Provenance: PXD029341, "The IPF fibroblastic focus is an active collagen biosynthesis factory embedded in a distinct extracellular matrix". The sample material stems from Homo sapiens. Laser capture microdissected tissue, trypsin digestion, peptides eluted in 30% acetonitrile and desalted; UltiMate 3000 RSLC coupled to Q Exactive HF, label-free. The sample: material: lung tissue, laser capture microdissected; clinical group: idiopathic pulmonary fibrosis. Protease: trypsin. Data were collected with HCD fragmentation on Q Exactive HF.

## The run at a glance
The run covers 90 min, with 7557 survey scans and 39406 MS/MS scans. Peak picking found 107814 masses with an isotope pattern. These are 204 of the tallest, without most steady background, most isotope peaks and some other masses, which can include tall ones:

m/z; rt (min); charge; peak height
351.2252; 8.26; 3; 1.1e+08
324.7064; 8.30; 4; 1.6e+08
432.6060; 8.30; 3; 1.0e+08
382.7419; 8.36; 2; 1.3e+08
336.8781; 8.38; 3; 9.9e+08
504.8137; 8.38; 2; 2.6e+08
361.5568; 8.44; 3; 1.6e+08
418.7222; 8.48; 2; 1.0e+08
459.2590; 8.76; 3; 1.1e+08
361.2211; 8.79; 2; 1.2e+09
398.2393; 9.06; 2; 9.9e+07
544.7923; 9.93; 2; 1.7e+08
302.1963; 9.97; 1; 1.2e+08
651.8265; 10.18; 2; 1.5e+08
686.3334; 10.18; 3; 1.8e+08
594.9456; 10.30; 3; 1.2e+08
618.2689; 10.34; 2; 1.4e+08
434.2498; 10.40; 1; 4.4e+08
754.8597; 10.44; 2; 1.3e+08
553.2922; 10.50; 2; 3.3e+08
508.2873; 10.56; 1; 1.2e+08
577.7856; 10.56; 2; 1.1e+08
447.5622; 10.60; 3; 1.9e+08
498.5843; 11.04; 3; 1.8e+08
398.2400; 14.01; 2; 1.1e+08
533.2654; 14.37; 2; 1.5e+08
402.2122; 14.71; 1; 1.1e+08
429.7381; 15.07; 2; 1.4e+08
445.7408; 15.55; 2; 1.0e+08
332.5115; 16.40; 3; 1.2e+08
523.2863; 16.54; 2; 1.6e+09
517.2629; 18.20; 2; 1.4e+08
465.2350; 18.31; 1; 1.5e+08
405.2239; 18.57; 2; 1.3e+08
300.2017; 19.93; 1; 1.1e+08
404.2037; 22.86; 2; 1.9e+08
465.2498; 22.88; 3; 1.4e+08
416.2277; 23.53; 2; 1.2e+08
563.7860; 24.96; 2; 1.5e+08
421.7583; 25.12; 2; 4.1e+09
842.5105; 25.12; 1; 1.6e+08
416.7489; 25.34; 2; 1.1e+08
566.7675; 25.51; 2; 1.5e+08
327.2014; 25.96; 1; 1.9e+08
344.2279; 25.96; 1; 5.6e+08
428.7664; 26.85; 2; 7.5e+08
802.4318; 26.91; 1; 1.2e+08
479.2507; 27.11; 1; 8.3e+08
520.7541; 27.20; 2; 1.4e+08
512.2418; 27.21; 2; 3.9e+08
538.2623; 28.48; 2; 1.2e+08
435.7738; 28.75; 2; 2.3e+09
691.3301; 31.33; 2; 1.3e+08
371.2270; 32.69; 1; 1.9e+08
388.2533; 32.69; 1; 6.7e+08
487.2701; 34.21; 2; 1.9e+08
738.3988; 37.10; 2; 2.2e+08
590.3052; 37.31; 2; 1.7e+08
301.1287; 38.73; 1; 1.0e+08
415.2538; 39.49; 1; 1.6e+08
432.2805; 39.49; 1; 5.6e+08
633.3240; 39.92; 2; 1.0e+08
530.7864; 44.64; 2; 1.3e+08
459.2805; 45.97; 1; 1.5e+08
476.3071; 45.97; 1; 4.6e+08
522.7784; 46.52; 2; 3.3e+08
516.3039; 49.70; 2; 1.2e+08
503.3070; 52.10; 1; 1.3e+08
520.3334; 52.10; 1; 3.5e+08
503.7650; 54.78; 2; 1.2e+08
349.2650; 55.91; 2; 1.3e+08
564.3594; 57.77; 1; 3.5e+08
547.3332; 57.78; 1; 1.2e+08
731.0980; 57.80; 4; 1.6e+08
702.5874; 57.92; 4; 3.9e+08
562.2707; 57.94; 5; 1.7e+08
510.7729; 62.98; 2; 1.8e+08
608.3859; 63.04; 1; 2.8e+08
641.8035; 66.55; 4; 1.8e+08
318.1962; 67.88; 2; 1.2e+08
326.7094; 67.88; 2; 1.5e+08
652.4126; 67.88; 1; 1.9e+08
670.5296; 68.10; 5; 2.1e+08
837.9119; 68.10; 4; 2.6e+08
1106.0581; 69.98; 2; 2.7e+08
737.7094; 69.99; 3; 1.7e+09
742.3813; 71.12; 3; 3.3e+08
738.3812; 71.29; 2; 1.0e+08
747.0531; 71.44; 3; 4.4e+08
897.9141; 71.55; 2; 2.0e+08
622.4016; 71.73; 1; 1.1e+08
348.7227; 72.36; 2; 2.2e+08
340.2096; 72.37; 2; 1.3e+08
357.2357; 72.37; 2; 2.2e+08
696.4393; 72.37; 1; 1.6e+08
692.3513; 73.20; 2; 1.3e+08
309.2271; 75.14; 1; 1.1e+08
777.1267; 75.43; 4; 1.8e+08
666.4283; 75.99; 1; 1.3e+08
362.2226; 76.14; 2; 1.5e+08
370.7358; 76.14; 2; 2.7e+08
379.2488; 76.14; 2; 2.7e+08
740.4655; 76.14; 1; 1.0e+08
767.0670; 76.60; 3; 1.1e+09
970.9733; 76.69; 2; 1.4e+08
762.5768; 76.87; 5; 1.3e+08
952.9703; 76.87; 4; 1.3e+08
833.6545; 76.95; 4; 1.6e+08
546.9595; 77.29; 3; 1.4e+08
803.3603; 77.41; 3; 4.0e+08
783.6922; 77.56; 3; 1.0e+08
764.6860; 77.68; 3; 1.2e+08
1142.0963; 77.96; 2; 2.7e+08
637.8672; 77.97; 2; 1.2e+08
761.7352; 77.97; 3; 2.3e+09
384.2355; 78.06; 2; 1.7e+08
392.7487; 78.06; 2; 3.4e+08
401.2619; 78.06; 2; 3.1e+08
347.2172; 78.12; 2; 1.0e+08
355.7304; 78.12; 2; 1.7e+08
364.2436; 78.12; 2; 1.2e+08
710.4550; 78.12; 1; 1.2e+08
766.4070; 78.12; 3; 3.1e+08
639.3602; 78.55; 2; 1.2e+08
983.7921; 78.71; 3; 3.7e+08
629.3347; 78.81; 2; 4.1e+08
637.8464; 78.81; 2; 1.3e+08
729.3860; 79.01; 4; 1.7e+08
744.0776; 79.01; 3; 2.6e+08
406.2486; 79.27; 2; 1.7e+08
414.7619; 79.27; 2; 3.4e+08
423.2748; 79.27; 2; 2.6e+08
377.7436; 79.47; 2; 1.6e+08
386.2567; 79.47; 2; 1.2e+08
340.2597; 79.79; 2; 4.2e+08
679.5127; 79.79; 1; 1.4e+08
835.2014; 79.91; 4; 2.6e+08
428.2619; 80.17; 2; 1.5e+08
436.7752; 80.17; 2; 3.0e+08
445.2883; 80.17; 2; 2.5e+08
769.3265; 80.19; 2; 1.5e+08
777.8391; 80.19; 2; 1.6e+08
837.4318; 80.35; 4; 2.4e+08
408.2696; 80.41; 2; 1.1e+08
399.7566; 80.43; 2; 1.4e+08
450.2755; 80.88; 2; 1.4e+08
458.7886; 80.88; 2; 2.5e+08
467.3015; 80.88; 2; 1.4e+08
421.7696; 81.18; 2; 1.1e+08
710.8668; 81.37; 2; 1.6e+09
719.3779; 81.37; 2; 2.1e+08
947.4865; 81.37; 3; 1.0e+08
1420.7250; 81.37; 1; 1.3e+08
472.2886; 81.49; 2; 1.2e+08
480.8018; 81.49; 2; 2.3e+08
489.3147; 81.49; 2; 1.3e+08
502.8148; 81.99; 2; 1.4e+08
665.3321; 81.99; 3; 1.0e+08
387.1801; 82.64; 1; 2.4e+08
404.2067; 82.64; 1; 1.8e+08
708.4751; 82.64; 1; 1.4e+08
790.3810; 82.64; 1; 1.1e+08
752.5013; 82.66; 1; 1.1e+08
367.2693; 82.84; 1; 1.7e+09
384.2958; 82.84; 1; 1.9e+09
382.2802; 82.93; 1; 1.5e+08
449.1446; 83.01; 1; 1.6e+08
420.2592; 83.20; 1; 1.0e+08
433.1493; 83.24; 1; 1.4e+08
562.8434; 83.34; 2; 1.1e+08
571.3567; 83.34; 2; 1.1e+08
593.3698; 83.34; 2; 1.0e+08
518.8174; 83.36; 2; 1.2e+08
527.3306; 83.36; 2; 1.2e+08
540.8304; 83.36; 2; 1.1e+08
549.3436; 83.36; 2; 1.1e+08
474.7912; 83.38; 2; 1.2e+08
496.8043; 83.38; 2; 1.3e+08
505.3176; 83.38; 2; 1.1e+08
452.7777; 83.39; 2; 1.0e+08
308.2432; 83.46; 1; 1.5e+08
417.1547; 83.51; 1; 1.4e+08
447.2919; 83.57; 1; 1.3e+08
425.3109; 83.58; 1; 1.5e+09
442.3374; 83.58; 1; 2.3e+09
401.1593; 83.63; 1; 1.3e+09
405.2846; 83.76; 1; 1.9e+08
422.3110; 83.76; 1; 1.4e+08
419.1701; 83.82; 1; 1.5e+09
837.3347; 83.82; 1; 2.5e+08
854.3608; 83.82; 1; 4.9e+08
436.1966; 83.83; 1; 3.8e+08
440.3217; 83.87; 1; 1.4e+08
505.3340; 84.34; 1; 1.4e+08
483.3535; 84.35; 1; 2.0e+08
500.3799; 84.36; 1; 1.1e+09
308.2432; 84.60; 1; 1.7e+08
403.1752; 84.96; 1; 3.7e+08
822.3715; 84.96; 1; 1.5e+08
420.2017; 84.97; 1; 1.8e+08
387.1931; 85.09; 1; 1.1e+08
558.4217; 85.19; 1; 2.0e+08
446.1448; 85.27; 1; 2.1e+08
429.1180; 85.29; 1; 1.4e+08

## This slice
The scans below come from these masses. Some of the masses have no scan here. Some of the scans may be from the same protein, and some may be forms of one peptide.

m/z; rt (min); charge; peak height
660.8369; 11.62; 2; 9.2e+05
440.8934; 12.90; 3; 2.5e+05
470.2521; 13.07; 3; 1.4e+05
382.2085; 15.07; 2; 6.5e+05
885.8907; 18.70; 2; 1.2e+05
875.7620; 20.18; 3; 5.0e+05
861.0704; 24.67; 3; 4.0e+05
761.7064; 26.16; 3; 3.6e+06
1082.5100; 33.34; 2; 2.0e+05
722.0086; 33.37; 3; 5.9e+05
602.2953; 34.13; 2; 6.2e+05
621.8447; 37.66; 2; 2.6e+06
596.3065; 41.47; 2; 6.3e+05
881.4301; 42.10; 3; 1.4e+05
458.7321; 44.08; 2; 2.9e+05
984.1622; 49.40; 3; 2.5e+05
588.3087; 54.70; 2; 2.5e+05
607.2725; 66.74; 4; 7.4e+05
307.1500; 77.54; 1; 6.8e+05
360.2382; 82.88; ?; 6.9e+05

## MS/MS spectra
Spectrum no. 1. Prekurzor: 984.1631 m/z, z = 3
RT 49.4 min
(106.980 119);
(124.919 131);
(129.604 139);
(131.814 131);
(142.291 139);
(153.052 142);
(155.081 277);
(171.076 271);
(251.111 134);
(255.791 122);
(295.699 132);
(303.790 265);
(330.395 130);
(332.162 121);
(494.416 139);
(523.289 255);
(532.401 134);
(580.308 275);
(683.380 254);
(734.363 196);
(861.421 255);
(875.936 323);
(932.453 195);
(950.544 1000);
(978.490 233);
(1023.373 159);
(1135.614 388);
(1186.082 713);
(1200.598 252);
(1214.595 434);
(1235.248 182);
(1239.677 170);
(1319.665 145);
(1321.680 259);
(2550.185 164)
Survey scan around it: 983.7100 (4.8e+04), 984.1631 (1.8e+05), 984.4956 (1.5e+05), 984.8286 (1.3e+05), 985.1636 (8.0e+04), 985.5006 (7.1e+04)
Rank 1: GPTGPIGPP(ox)GP(ox)AGQP(ox)GDKGEGGAPGLP(ox)GIAGPR (0.15); else GPTGPIGP(ox)P(ox)GPAGQP(ox)GDKGEGGAPGLP(ox)GIAGPR (0.15)
These differ only in where the modification sits.
Peak identities, assuming the first:
(106.980 119) none;
(124.919 131) none;
(129.604 139) none;
(131.814 131) none;
(142.291 139) none;
(153.052 142) none;
(155.081 277) b2;
(171.076 271) internal P(ox)G;
(251.111 134) none;
(255.791 122) none;
(295.699 132) none;
(303.790 265) none;
(330.395 130) none;
(332.162 121) none;
(494.416 139) none;
(523.289 255) b6;
(532.401 134) none;
(580.308 275) b7;
(683.380 254) y7;
(734.363 196) none;
(861.421 255) none;
(875.936 323) none;
(932.453 195) none;
(950.544 1000) y10;
(978.490 233) precursor-NH3³⁺;
(1023.373 159) none;
(1135.614 388) y13;
(1186.082 713) y26²⁺;
(1200.598 252) none;
(1214.595 434) y27²⁺;
(1235.248 182) none;
(1239.677 170) none;
(1319.665 145) y29²⁺;
(1321.680 259) y15;
(2550.185 164) none

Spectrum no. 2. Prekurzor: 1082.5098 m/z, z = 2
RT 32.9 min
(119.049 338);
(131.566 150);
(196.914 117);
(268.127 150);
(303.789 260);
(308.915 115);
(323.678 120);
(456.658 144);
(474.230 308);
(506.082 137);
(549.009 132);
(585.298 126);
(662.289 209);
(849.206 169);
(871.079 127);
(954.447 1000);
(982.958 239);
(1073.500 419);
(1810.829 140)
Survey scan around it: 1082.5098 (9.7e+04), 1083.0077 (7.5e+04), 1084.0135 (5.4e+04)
Rank 1: GAAGPP(ox)GPP(ox)GAAGTP(ox)GLQGMP(ox)GER (0.35)
Peak identities:
(119.049 338) none;
(131.566 150) none;
(196.914 117) none;
(268.127 150) internal GPP(ox);
(303.789 260) none;
(308.915 115) none;
(323.678 120) none;
(456.658 144) none;
(474.230 308) y4;
(506.082 137) none;
(549.009 132) none;
(585.298 126) none;
(662.289 209) y6;
(849.206 169) none;
(871.079 127) none;
(954.447 1000) y20²⁺;
(982.958 239) y21²⁺;
(1073.500 419) y10;
(1810.829 140) y19

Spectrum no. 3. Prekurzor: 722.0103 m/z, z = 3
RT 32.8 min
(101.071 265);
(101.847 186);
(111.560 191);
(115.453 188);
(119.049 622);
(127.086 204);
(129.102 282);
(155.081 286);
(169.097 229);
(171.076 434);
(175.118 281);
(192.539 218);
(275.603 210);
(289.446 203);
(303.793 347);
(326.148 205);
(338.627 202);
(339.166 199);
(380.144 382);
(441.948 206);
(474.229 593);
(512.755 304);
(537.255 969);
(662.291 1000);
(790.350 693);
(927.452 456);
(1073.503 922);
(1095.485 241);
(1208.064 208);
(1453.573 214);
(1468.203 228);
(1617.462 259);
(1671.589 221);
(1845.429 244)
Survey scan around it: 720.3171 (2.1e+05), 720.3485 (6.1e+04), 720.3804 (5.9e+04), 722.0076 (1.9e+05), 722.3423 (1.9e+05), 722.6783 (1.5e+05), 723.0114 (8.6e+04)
Rank 1: GAAGPP(ox)GPP(ox)GAAGTP(ox)GLQGMP(ox)GER (0.30)
Peak identities:
(101.071 265) a2;
(101.847 186) none;
(111.560 191) none;
(115.453 188) none;
(119.049 622) none;
(127.086 204) none;
(129.102 282) none;
(155.081 286) none;
(169.097 229) none;
(171.076 434) none;
(175.118 281) y1;
(192.539 218) none;
(275.603 210) none;
(289.446 203) none;
(303.793 347) none;
(326.148 205) none;
(338.627 202) none;
(339.166 199) internal AGPP(ox);
(380.144 382) none;
(441.948 206) none;
(474.229 593) y4;
(512.755 304) none;
(537.255 969) y10²⁺;
(662.291 1000) y6;
(790.350 693) y7;
(927.452 456) none;
(1073.503 922) y10;
(1095.485 241) none;
(1208.064 208) none;
(1453.573 214) none;
(1468.203 228) none;
(1617.462 259) none;
(1671.589 221) none;
(1845.429 244) none

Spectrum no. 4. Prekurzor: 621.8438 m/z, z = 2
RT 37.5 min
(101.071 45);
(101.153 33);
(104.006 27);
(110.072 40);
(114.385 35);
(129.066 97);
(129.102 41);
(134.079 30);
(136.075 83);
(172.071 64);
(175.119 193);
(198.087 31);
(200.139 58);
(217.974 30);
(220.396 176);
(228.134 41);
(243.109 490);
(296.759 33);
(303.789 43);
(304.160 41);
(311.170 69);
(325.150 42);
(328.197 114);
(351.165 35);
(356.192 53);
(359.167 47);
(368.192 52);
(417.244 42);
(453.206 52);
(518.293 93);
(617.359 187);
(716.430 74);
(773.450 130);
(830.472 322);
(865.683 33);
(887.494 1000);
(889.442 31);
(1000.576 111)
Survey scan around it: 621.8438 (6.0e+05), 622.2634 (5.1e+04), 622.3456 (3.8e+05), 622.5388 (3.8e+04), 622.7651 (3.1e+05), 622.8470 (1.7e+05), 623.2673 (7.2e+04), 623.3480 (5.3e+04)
Rank 1: AGNLGGGVVTIER (0.99)
Peak identities:
(101.071 45) a2;
(101.153 33) none;
(104.006 27) none;
(110.072 40) none;
(114.385 35) none;
(129.066 97) b2;
(129.102 41) none;
(134.079 30) none;
(136.075 83) none;
(172.071 64) internal GN;
(175.119 193) y1;
(198.087 31) none;
(200.139 58) internal NL-CO;
(217.974 30) none;
(220.396 176) none;
(228.134 41) internal NL;
(243.109 490) b3;
(296.759 33) none;
(303.789 43) none;
(304.160 41) y2;
(311.170 69) none;
(325.150 42) none;
(328.197 114) a4;
(351.165 35) none;
(356.192 53) b4;
(359.167 47) none;
(368.192 52) none;
(417.244 42) y3;
(453.206 52) b6-NH3;
(518.293 93) y4;
(617.359 187) y5;
(716.430 74) y6;
(773.450 130) y7;
(830.472 322) y8;
(865.683 33) none;
(887.494 1000) y9;
(889.442 31) none;
(1000.576 111) y10

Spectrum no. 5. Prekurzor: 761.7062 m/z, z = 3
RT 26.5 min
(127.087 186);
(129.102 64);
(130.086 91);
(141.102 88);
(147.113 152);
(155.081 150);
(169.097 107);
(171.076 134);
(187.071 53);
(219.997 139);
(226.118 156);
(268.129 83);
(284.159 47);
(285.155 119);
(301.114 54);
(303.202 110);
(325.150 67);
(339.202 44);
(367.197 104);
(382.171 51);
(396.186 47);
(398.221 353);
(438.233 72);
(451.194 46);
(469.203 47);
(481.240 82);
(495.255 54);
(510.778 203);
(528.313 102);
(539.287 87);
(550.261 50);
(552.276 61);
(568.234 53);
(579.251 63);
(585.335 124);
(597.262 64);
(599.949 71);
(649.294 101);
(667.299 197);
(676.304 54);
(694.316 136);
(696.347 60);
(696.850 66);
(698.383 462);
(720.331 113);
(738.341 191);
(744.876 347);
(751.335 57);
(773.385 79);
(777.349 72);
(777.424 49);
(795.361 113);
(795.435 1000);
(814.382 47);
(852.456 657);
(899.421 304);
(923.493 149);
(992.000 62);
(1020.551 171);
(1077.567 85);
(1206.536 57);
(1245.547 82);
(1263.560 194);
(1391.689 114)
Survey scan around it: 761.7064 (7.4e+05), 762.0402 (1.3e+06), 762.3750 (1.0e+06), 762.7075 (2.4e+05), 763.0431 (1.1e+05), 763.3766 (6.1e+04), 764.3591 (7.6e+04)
Rank 1: GEGGPP(ox)GVAGPP(ox)GGSGPAGPP(ox)GPQGVK (0.70)
Peak identities:
(127.087 186) internal GP-CO;
(129.102 64) y1-H2O;
(130.086 91) y1-NH3;
(141.102 88) internal PA-CO;
(147.113 152) y1;
(155.081 150) internal GP;
(169.097 107) internal PA;
(171.076 134) internal P(ox)G;
(187.071 53) b2;
(219.997 139) none;
(226.118 156) internal PQ;
(268.129 83) internal GPP(ox);
(284.159 47) none;
(285.155 119) internal QGV;
(301.114 54) b4;
(303.202 110) y3;
(325.150 67) internal GGPP(ox);
(339.202 44) none;
(367.197 104) internal PP(ox)GV;
(382.171 51) none;
(396.186 47) internal P(ox)GPQ;
(398.221 353) y8²⁺;
(438.233 72) internal PP(ox)GVA;
(451.194 46) none;
(469.203 47) internal PP(ox)GGSG;
(481.240 82) none;
(495.255 54) internal PP(ox)GVAG;
(510.778 203) y11²⁺;
(528.313 102) y5;
(539.287 87) y12²⁺;
(550.261 50) internal PP(ox)GPQG;
(552.276 61) internal P(ox)GPQGV;
(568.234 53) b7;
(579.251 63) none;
(585.335 124) y6;
(597.262 64) none;
(599.949 71) none;
(649.294 101) b8-H2O;
(667.299 197) b8;
(676.304 54) none;
(694.316 136) none;
(696.347 60) y16²⁺;
(696.850 66) y16²⁺ 13C;
(698.383 462) y7;
(720.331 113) b9-H2O;
(738.341 191) b9;
(744.876 347) y17²⁺;
(751.335 57) none;
(773.385 79) y18²⁺;
(777.349 72) b10-H2O;
(777.424 49) none;
(795.361 113) b10;
(795.435 1000) y8;
(814.382 47) none;
(852.456 657) y9;
(899.421 304) none;
(923.493 149) y10;
(992.000 62) y23²⁺;
(1020.551 171) y11;
(1077.567 85) y12;
(1206.536 57) b15;
(1245.547 82) b16-H2O;
(1263.560 194) b16;
(1391.689 114) y16

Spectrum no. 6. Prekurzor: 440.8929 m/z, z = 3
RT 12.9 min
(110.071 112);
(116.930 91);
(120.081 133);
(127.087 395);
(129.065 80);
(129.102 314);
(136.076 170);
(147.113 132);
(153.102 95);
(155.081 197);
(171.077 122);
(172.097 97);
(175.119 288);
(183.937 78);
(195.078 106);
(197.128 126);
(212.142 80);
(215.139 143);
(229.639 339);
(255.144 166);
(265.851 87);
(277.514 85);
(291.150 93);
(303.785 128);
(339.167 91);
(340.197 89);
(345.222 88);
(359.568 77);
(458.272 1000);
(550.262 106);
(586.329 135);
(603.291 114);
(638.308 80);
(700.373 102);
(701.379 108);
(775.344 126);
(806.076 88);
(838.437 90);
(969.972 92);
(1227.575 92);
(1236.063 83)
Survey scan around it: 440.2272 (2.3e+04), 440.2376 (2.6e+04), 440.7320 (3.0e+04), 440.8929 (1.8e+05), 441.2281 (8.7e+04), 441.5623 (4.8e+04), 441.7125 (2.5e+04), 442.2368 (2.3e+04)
Rank 1: GPP(ox)GPAGANGAP(ox)GLR (0.65); else GPPGP(ox)AGANGAP(ox)GLR (0.05)
These differ only in where the modification sits.
Peak identities, assuming the first:
(110.071 112) none;
(116.930 91) none;
(120.081 133) none;
(127.087 395) a2;
(129.065 80) internal AG;
(129.102 314) none;
(136.076 170) none;
(147.113 132) none;
(153.102 95) none;
(155.081 197) b2;
(171.077 122) internal P(ox)G;
(172.097 97) none;
(175.119 288) y1;
(183.937 78) none;
(195.078 106) none;
(197.128 126) none;
(212.142 80) none;
(215.139 143) none;
(229.639 339) y4²⁺;
(255.144 166) none;
(265.851 87) none;
(277.514 85) none;
(291.150 93) none;
(303.785 128) none;
(339.167 91) internal P(ox)GPA;
(340.197 89) none;
(345.222 88) y3;
(359.568 77) none;
(458.272 1000) y4;
(550.262 106) b7;
(586.329 135) y6;
(603.291 114) b8-H2O;
(638.308 80) none;
(700.373 102) y7;
(701.379 108) none;
(775.344 126) none;
(806.076 88) none;
(838.437 90) none;
(969.972 92) none;
(1227.575 92) none;
(1236.063 83) none

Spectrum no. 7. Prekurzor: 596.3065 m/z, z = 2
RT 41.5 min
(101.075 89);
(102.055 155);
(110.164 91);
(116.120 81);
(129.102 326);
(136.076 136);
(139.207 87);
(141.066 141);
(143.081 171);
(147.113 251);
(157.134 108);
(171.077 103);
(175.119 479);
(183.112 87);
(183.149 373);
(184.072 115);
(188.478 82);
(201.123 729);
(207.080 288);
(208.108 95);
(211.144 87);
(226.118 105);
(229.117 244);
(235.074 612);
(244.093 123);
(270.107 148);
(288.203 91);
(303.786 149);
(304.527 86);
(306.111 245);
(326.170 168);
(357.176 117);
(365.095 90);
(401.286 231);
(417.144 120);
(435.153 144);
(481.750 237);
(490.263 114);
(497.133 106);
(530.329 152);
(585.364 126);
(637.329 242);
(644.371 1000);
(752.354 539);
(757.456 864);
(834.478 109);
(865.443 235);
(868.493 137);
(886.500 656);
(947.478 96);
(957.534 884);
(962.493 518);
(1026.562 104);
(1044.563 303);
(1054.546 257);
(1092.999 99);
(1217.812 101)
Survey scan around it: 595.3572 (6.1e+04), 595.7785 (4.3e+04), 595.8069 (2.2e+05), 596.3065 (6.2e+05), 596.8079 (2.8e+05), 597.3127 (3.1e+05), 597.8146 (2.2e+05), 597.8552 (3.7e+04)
Rank 1: M(ox)SAEINEIIR (0.99)
Peak identities:
(101.075 89) none;
(102.055 155) imm(E);
(110.164 91) none;
(116.120 81) none;
(129.102 326) none;
(136.076 136) none;
(139.207 87) none;
(141.066 141) none;
(143.081 171) none;
(147.113 251) none;
(157.134 108) none;
(171.077 103) b2-CH4SO;
(175.119 479) y1;
(183.112 87) none;
(183.149 373) none;
(184.072 115) none;
(188.478 82) none;
(201.123 729) none;
(207.080 288) a2;
(208.108 95) none;
(211.144 87) none;
(226.118 105) none;
(229.117 244) none;
(235.074 612) b2;
(244.093 123) internal NE;
(270.107 148) none;
(288.203 91) y2;
(303.786 149) none;
(304.527 86) none;
(306.111 245) b3;
(326.170 168) none;
(357.176 117) internal EIN;
(365.095 90) none;
(401.286 231) y3;
(417.144 120) b4-H2O;
(435.153 144) b4;
(481.750 237) none;
(490.263 114) none;
(497.133 106) none;
(530.329 152) y4;
(585.364 126) none;
(637.329 242) none;
(644.371 1000) y5;
(752.354 539) none;
(757.456 864) y6;
(834.478 109) none;
(865.443 235) none;
(868.493 137) y7-H2O;
(886.500 656) y7;
(947.478 96) none;
(957.534 884) y8;
(962.493 518) none;
(1026.562 104) y9-H2O;
(1044.563 303) y9;
(1054.546 257) none;
(1092.999 99) none;
(1217.812 101) none

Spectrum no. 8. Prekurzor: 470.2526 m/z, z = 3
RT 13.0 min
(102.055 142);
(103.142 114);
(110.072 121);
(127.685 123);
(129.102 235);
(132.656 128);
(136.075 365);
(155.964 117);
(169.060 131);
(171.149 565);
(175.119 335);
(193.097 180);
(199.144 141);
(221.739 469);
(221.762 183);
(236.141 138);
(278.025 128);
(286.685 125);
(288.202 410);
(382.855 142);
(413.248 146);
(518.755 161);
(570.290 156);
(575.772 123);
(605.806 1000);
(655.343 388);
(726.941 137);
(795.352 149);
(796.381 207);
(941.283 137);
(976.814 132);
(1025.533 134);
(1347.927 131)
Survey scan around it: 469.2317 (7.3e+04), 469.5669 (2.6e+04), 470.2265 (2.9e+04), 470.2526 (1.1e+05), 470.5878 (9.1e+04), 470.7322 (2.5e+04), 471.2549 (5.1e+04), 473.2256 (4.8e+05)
Rank 1: VVANSK(me)ESYELR (0.85)
Peak identities:
(102.055 142) imm(E);
(103.142 114) none;
(110.072 121) none;
(127.685 123) none;
(129.102 235) none;
(132.656 128) none;
(136.075 365) imm(Y);
(155.964 117) none;
(169.060 131) none;
(171.149 565) a2;
(175.119 335) y1;
(193.097 180) none;
(199.144 141) b2;
(221.739 469) none;
(221.762 183) none;
(236.141 138) none;
(278.025 128) none;
(286.685 125) none;
(288.202 410) y2;
(382.855 142) none;
(413.248 146) none;
(518.755 161) none;
(570.290 156) y9²⁺;
(575.772 123) none;
(605.806 1000) y10²⁺;
(655.343 388) y11²⁺;
(726.941 137) none;
(795.352 149) none;
(796.381 207) y6;
(941.283 137) none;
(976.814 132) none;
(1025.533 134) y8;
(1347.927 131) none

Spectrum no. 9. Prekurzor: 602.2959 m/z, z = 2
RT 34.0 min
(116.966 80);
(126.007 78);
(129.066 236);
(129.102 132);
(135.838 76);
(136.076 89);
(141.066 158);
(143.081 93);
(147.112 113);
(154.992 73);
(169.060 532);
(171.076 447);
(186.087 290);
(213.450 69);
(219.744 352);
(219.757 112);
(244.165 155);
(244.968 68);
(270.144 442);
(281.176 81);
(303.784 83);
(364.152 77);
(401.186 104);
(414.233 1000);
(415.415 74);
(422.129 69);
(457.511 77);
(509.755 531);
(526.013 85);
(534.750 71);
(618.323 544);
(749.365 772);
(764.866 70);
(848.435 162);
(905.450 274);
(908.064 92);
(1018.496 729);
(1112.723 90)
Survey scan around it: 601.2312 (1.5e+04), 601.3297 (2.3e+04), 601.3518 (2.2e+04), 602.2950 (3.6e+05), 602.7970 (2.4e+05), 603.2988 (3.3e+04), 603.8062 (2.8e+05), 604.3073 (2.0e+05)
Rank 1: GQP(ox)GVMGFP(ox)GPK (0.75)
Peak identities:
(116.966 80) none;
(126.007 78) none;
(129.066 236) none;
(129.102 132) y1-H2O;
(135.838 76) none;
(136.076 89) none;
(141.066 158) none;
(143.081 93) internal P(ox)G-CO;
(147.112 113) y1;
(154.992 73) none;
(169.060 532) b2-NH3;
(171.076 447) internal P(ox)G;
(186.087 290) b2;
(213.450 69) none;
(219.744 352) none;
(219.757 112) none;
(244.165 155) y2;
(244.968 68) none;
(270.144 442) internal P(ox)GV;
(281.176 81) none;
(303.784 83) none;
(364.152 77) none;
(401.186 104) internal P(ox)GVM;
(414.233 1000) y4;
(415.415 74) none;
(422.129 69) none;
(457.511 77) none;
(509.755 531) y10²⁺;
(526.013 85) none;
(534.750 71) none;
(618.323 544) y6;
(749.365 772) y7;
(764.866 70) none;
(848.435 162) y8;
(905.450 274) y9;
(908.064 92) none;
(1018.496 729) y10;
(1112.723 90) none

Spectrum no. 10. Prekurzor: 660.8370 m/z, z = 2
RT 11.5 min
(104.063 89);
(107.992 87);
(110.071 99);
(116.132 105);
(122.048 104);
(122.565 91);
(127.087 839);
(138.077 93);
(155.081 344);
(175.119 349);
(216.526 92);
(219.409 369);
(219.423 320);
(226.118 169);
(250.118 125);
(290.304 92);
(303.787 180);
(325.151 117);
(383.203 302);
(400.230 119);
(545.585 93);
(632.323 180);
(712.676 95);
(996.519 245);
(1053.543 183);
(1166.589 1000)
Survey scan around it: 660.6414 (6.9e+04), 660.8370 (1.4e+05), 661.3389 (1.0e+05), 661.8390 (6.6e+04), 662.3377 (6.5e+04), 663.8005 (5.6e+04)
Rank 1: GPP(ox)GPAGANGAP(ox)GLR (0.35)
Peak identities:
(104.063 89) none;
(107.992 87) none;
(110.071 99) none;
(116.132 105) none;
(122.048 104) none;
(122.565 91) none;
(127.087 839) a2;
(138.077 93) none;
(155.081 344) b2;
(175.119 349) y1;
(216.526 92) none;
(219.409 369) none;
(219.423 320) none;
(226.118 169) internal GPA;
(250.118 125) b3-H2O;
(290.304 92) none;
(303.787 180) none;
(325.151 117) b4;
(383.203 302) none;
(400.230 119) none;
(545.585 93) none;
(632.323 180) y14²⁺;
(712.676 95) none;
(996.519 245) y11;
(1053.543 183) y12;
(1166.589 1000) y13

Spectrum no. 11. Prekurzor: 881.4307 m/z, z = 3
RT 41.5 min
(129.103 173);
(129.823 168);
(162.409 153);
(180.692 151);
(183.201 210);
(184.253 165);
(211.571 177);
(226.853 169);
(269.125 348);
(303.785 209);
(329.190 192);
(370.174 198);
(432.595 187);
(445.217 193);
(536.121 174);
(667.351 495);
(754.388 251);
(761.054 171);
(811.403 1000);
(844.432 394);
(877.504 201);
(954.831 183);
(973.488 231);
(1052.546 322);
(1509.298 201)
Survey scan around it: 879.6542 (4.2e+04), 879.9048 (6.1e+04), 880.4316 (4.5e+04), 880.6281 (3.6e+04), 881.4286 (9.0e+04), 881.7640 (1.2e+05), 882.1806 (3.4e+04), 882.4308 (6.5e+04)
Rank 1: GFPGNP(ox)GAPGSPGPAGQQGAIGSP(ox)GPAGPR (0.10); else GFPGNPGAP(ox)GSPGPAGQQGAIGSP(ox)GPAGPR (0.10); else GFP(ox)GNPGAPGSPGPAGQQGAIGSP(ox)GPAGPR (0.10)
These differ only in where the modification sits.
Peak identities, assuming the first:
(129.103 173) none;
(129.823 168) none;
(162.409 153) none;
(180.692 151) none;
(183.201 210) none;
(184.253 165) none;
(211.571 177) none;
(226.853 169) none;
(269.125 348) internal PGN;
(303.785 209) none;
(329.190 192) y3;
(370.174 198) none;
(432.595 187) none;
(445.217 193) none;
(536.121 174) none;
(667.351 495) y7;
(754.388 251) y8;
(761.054 171) none;
(811.403 1000) y9;
(844.432 394) y19²⁺;
(877.504 201) none;
(954.831 183) none;
(973.488 231) none;
(1052.546 322) y12;
(1509.298 201) none

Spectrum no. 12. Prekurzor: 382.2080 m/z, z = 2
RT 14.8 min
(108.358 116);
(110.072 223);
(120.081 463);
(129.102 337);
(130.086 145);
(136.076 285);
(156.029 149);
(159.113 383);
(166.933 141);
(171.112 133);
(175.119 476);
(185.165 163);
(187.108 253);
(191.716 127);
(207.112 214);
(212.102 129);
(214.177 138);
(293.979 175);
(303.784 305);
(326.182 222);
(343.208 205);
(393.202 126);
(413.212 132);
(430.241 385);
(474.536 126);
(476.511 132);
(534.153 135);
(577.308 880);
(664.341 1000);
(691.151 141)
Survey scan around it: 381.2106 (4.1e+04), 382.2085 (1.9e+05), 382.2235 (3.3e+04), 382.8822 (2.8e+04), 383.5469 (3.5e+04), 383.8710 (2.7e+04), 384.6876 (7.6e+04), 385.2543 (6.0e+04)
Rank 1: VSFSPAR (0.99)
Peak identities:
(108.358 116) none;
(110.072 223) none;
(120.081 463) imm(F);
(129.102 337) none;
(130.086 145) none;
(136.076 285) none;
(156.029 149) none;
(159.113 383) a2;
(166.933 141) none;
(171.112 133) none;
(175.119 476) y1;
(185.165 163) none;
(187.108 253) b2;
(191.716 127) none;
(207.112 214) y4-NH3²⁺;
(212.102 129) none;
(214.177 138) none;
(293.979 175) none;
(303.784 305) none;
(326.182 222) y3-NH3;
(343.208 205) y3;
(393.202 126) none;
(413.212 132) y4-NH3;
(430.241 385) y4;
(474.536 126) none;
(476.511 132) none;
(534.153 135) none;
(577.308 880) y5;
(664.341 1000) y6;
(691.151 141) none

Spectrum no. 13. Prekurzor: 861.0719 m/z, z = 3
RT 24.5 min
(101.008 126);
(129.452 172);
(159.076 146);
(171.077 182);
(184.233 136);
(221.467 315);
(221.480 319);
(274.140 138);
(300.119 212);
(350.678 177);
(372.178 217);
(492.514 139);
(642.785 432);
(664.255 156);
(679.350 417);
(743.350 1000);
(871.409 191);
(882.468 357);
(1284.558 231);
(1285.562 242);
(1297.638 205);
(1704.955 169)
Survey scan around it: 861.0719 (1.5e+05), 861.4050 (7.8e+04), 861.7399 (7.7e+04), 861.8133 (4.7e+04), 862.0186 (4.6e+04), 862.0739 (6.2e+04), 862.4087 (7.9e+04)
Rank 1: GETGAP(ox)GLKGENGLP(ox)GENGAP(ox)GPM(ox)GPR (0.20); else GETGAP(ox)GLKGENGLP(ox)GENGAP(ox)GPMGP(ox)R (0.05); else GETGAP(ox)GLKGENGLP(ox)GENGAP(ox)GP(ox)MGPR (0.05)
These differ only in where the modification sits.
Peak identities, assuming the first:
(101.008 126) none;
(129.452 172) none;
(159.076 146) a2;
(171.077 182) internal P(ox)G;
(184.233 136) none;
(221.467 315) none;
(221.480 319) none;
(274.140 138) none;
(300.119 212) internal P(ox)GE;
(350.678 177) none;
(372.178 217) y7²⁺;
(492.514 139) none;
(642.785 432) y13²⁺;
(664.255 156) none;
(679.350 417) y7-CH4SO;
(743.350 1000) y7;
(871.409 191) y9;
(882.468 357) none;
(1284.558 231) y13;
(1285.562 242) y13 13C;
(1297.638 205) b14;
(1704.955 169) none

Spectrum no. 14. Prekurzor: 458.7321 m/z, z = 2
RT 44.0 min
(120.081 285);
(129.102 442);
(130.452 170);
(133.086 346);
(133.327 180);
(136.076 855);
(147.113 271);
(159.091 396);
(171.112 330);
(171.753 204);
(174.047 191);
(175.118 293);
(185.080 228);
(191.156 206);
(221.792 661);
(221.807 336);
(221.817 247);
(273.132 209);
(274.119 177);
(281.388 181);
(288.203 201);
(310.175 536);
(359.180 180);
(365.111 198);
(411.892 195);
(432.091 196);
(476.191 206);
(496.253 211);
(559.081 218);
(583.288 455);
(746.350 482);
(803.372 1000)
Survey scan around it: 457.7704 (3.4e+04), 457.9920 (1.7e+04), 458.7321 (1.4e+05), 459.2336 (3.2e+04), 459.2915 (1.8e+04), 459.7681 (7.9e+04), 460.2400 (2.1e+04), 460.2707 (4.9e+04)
Rank 1: IGYSWYK (0.99)
Peak identities:
(120.081 285) none;
(129.102 442) y1-H2O;
(130.452 170) none;
(133.086 346) none;
(133.327 180) none;
(136.076 855) imm(Y);
(147.113 271) y1;
(159.091 396) imm(W);
(171.112 330) b2;
(171.753 204) none;
(174.047 191) none;
(175.118 293) none;
(185.080 228) none;
(191.156 206) none;
(221.792 661) none;
(221.807 336) none;
(221.817 247) none;
(273.132 209) none;
(274.119 177) internal SW;
(281.388 181) none;
(288.203 201) none;
(310.175 536) y2;
(359.180 180) none;
(365.111 198) none;
(411.892 195) none;
(432.091 196) none;
(476.191 206) none;
(496.253 211) y3;
(559.081 218) none;
(583.288 455) y4;
(746.350 482) y5;
(803.372 1000) y6

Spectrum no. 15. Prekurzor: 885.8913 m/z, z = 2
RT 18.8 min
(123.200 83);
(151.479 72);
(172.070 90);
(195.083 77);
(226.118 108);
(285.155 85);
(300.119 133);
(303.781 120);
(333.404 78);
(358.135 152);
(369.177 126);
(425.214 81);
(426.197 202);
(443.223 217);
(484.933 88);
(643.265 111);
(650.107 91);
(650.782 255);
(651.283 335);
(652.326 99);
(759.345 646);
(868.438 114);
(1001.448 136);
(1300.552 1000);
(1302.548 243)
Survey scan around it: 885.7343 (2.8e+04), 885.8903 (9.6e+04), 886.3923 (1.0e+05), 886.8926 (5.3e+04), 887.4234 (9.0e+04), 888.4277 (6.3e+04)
Rank 1: GENGLP(ox)GENGAP(ox)GP(ox)M(ox)GPR (0.15); else GENGLP(ox)GENGAP(ox)GPM(ox)GP(ox)R (0.15); else GENGLP(ox)GENGAP(ox)GP(ox)MGP(ox)R (0.05)
These differ only in where the modification sits.
Peak identities, assuming the first:
(123.200 83) none;
(151.479 72) none;
(172.070 90) internal NG;
(195.083 77) none;
(226.118 108) none;
(285.155 85) internal NGL;
(300.119 133) internal P(ox)GE;
(303.781 120) none;
(333.404 78) none;
(358.135 152) b4;
(369.177 126) none;
(425.214 81) none;
(426.197 202) none;
(443.223 217) none;
(484.933 88) none;
(643.265 111) none;
(650.107 91) none;
(650.782 255) y13²⁺;
(651.283 335) y13²⁺ 13C;
(652.326 99) none;
(759.345 646) y7;
(868.438 114) none;
(1001.448 136) y10;
(1300.552 1000) y13;
(1302.548 243) none

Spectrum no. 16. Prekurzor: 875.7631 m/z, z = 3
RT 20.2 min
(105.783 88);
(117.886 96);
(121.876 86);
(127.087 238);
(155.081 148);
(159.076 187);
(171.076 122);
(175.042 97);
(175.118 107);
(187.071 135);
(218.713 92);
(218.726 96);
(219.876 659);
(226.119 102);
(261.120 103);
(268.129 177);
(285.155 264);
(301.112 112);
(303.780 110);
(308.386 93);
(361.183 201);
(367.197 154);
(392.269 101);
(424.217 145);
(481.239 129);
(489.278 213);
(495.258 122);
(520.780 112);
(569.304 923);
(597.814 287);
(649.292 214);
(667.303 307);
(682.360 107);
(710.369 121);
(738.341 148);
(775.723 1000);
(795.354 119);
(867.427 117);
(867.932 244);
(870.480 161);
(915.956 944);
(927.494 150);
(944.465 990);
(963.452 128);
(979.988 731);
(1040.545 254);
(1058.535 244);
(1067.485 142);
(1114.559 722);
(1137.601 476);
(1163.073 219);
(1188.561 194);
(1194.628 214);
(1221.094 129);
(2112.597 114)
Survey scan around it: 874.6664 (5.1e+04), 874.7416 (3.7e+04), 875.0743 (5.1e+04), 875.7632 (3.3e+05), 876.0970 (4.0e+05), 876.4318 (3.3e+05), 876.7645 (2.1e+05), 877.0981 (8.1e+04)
Rank 1: GEGGPP(ox)GVAGPP(ox)GGSGPAGPP(ox)GPQGVKGER (0.70)
Peak identities:
(105.783 88) none;
(117.886 96) none;
(121.876 86) none;
(127.087 238) internal GP-CO;
(155.081 148) internal GP;
(159.076 187) a2;
(171.076 122) internal P(ox)G;
(175.042 97) none;
(175.118 107) y1;
(187.071 135) b2;
(218.713 92) none;
(218.726 96) none;
(219.876 659) none;
(226.119 102) internal PQ;
(261.120 103) none;
(268.129 177) internal GPP(ox);
(285.155 264) internal QGV;
(301.112 112) b4;
(303.780 110) none;
(308.386 93) none;
(361.183 201) y3;
(367.197 154) internal PP(ox)GV;
(392.269 101) none;
(424.217 145) none;
(481.239 129) none;
(489.278 213) y4;
(495.258 122) internal PP(ox)GVAG;
(520.780 112) y10²⁺;
(569.304 923) y11²⁺;
(597.814 287) y12²⁺;
(649.292 214) b8-H2O;
(667.303 307) b8;
(682.360 107) none;
(710.369 121) y15²⁺;
(738.341 148) b9;
(775.723 1000) none;
(795.354 119) b10;
(867.427 117) y19²⁺;
(867.932 244) none;
(870.480 161) y8;
(915.956 944) y20²⁺;
(927.494 150) y9;
(944.465 990) y21²⁺;
(963.452 128) none;
(979.988 731) y22²⁺;
(1040.545 254) y10;
(1058.535 244) none;
(1067.485 142) none;
(1114.559 722) y25²⁺;
(1137.601 476) y11;
(1163.073 219) y26²⁺;
(1188.561 194) none;
(1194.628 214) y12;
(1221.094 129) none;
(2112.597 114) none

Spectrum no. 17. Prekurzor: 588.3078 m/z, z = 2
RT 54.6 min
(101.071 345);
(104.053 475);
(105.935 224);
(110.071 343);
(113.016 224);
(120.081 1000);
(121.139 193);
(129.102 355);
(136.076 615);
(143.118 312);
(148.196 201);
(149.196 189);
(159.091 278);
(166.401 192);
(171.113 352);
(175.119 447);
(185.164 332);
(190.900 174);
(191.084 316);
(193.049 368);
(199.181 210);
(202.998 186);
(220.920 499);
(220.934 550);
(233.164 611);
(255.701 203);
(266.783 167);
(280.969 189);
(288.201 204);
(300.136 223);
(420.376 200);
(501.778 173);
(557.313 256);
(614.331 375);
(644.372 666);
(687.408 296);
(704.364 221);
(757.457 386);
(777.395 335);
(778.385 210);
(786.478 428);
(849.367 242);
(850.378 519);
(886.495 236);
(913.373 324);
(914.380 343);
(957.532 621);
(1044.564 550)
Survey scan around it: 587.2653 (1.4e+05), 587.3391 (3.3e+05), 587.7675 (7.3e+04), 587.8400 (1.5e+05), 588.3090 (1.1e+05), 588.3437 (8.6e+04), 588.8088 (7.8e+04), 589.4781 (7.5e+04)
Compared with scan 7, the neutral mass is about 16.00 Da lighter. Recurring here: scan 7's y1, y2, y5, y6, y7, y8 and y9.
Rank 1: MSAEINEIIR (0.99)
Peak identities:
(101.071 345) none;
(104.053 475) imm(M);
(105.935 224) none;
(110.071 343) none;
(113.016 224) none;
(120.081 1000) none;
(121.139 193) none;
(129.102 355) none;
(136.076 615) none;
(143.118 312) none;
(148.196 201) none;
(149.196 189) none;
(159.091 278) none;
(166.401 192) none;
(171.113 352) none;
(175.119 447) y1;
(185.164 332) none;
(190.900 174) none;
(191.084 316) a2;
(193.049 368) none;
(199.181 210) none;
(202.998 186) none;
(220.920 499) none;
(220.934 550) none;
(233.164 611) none;
(255.701 203) none;
(266.783 167) none;
(280.969 189) none;
(288.201 204) y2;
(300.136 223) none;
(420.376 200) none;
(501.778 173) none;
(557.313 256) none;
(614.331 375) none;
(644.372 666) y5;
(687.408 296) none;
(704.364 221) none;
(757.457 386) y6;
(777.395 335) none;
(778.385 210) none;
(786.478 428) none;
(849.367 242) none;
(850.378 519) none;
(886.495 236) y7;
(913.373 324) none;
(914.380 343) none;
(957.532 621) y8;
(1044.564 550) y9

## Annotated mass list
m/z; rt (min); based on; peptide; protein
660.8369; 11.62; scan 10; GPP(ox)GPAGANGAP(ox)GLR (only a guess); COL3A1, if the peptide is right
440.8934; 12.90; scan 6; GPP(ox)GPAGANGAP(ox)GLR (uncertain); COL3A1, if the peptide is right
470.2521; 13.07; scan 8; VVANSK(me)ESYELR; RPL22
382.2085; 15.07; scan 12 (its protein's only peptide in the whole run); VSFSPAR; ITGAL (or a close relative) (rests on one peptide)
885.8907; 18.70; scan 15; GENGLP(ox)GENGAP(ox)GP(ox)M(ox)GPR (only a guess); COL3A1, if the peptide is right
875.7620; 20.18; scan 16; GEGGPP(ox)GVAGPP(ox)GGSGPAGPP(ox)GPQGVKGER (uncertain); COL3A1, if the peptide is right
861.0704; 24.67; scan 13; GETGAP(ox)GLKGENGLP(ox)GENGAP(ox)GPM(ox)GPR (only a guess); COL3A1, if the peptide is right
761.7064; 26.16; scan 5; GEGGPP(ox)GVAGPP(ox)GGSGPAGPP(ox)GPQGVK (uncertain); COL3A1, if the peptide is right
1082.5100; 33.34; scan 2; GAAGPP(ox)GPP(ox)GAAGTP(ox)GLQGMP(ox)GER (only a guess); COL3A1, if the peptide is right
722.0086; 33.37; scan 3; GAAGPP(ox)GPP(ox)GAAGTP(ox)GLQGMP(ox)GER (only a guess); COL3A1, if the peptide is right
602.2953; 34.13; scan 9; GQP(ox)GVMGFP(ox)GPK (uncertain); COL3A1 (or a close relative), if the peptide is right
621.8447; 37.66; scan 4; AGNLGGGVVTIER; RPL22
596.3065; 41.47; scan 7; M(ox)SAEINEIIR; VCL
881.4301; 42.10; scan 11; GFPGNP(ox)GAPGSPGPAGQQGAIGSP(ox)GPAGPR (only a guess); COL3A1, if the peptide is right
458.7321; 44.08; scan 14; IGYSWYK; CEACAM6
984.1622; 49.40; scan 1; GPTGPIGPP(ox)GP(ox)AGQP(ox)GDKGEGGAPGLP(ox)GIAGPR (only a guess); COL3A1, if the peptide is right
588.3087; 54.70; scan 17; MSAEINEIIR; VCL
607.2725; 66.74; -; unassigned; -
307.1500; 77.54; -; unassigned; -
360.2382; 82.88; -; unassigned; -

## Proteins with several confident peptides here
- Scans 4 and 8: 2 peptides of Large ribosomal subunit protein eL22 (RPL22, P35268). These scans cover residues 53-65 and 102-113 of its 128 residues.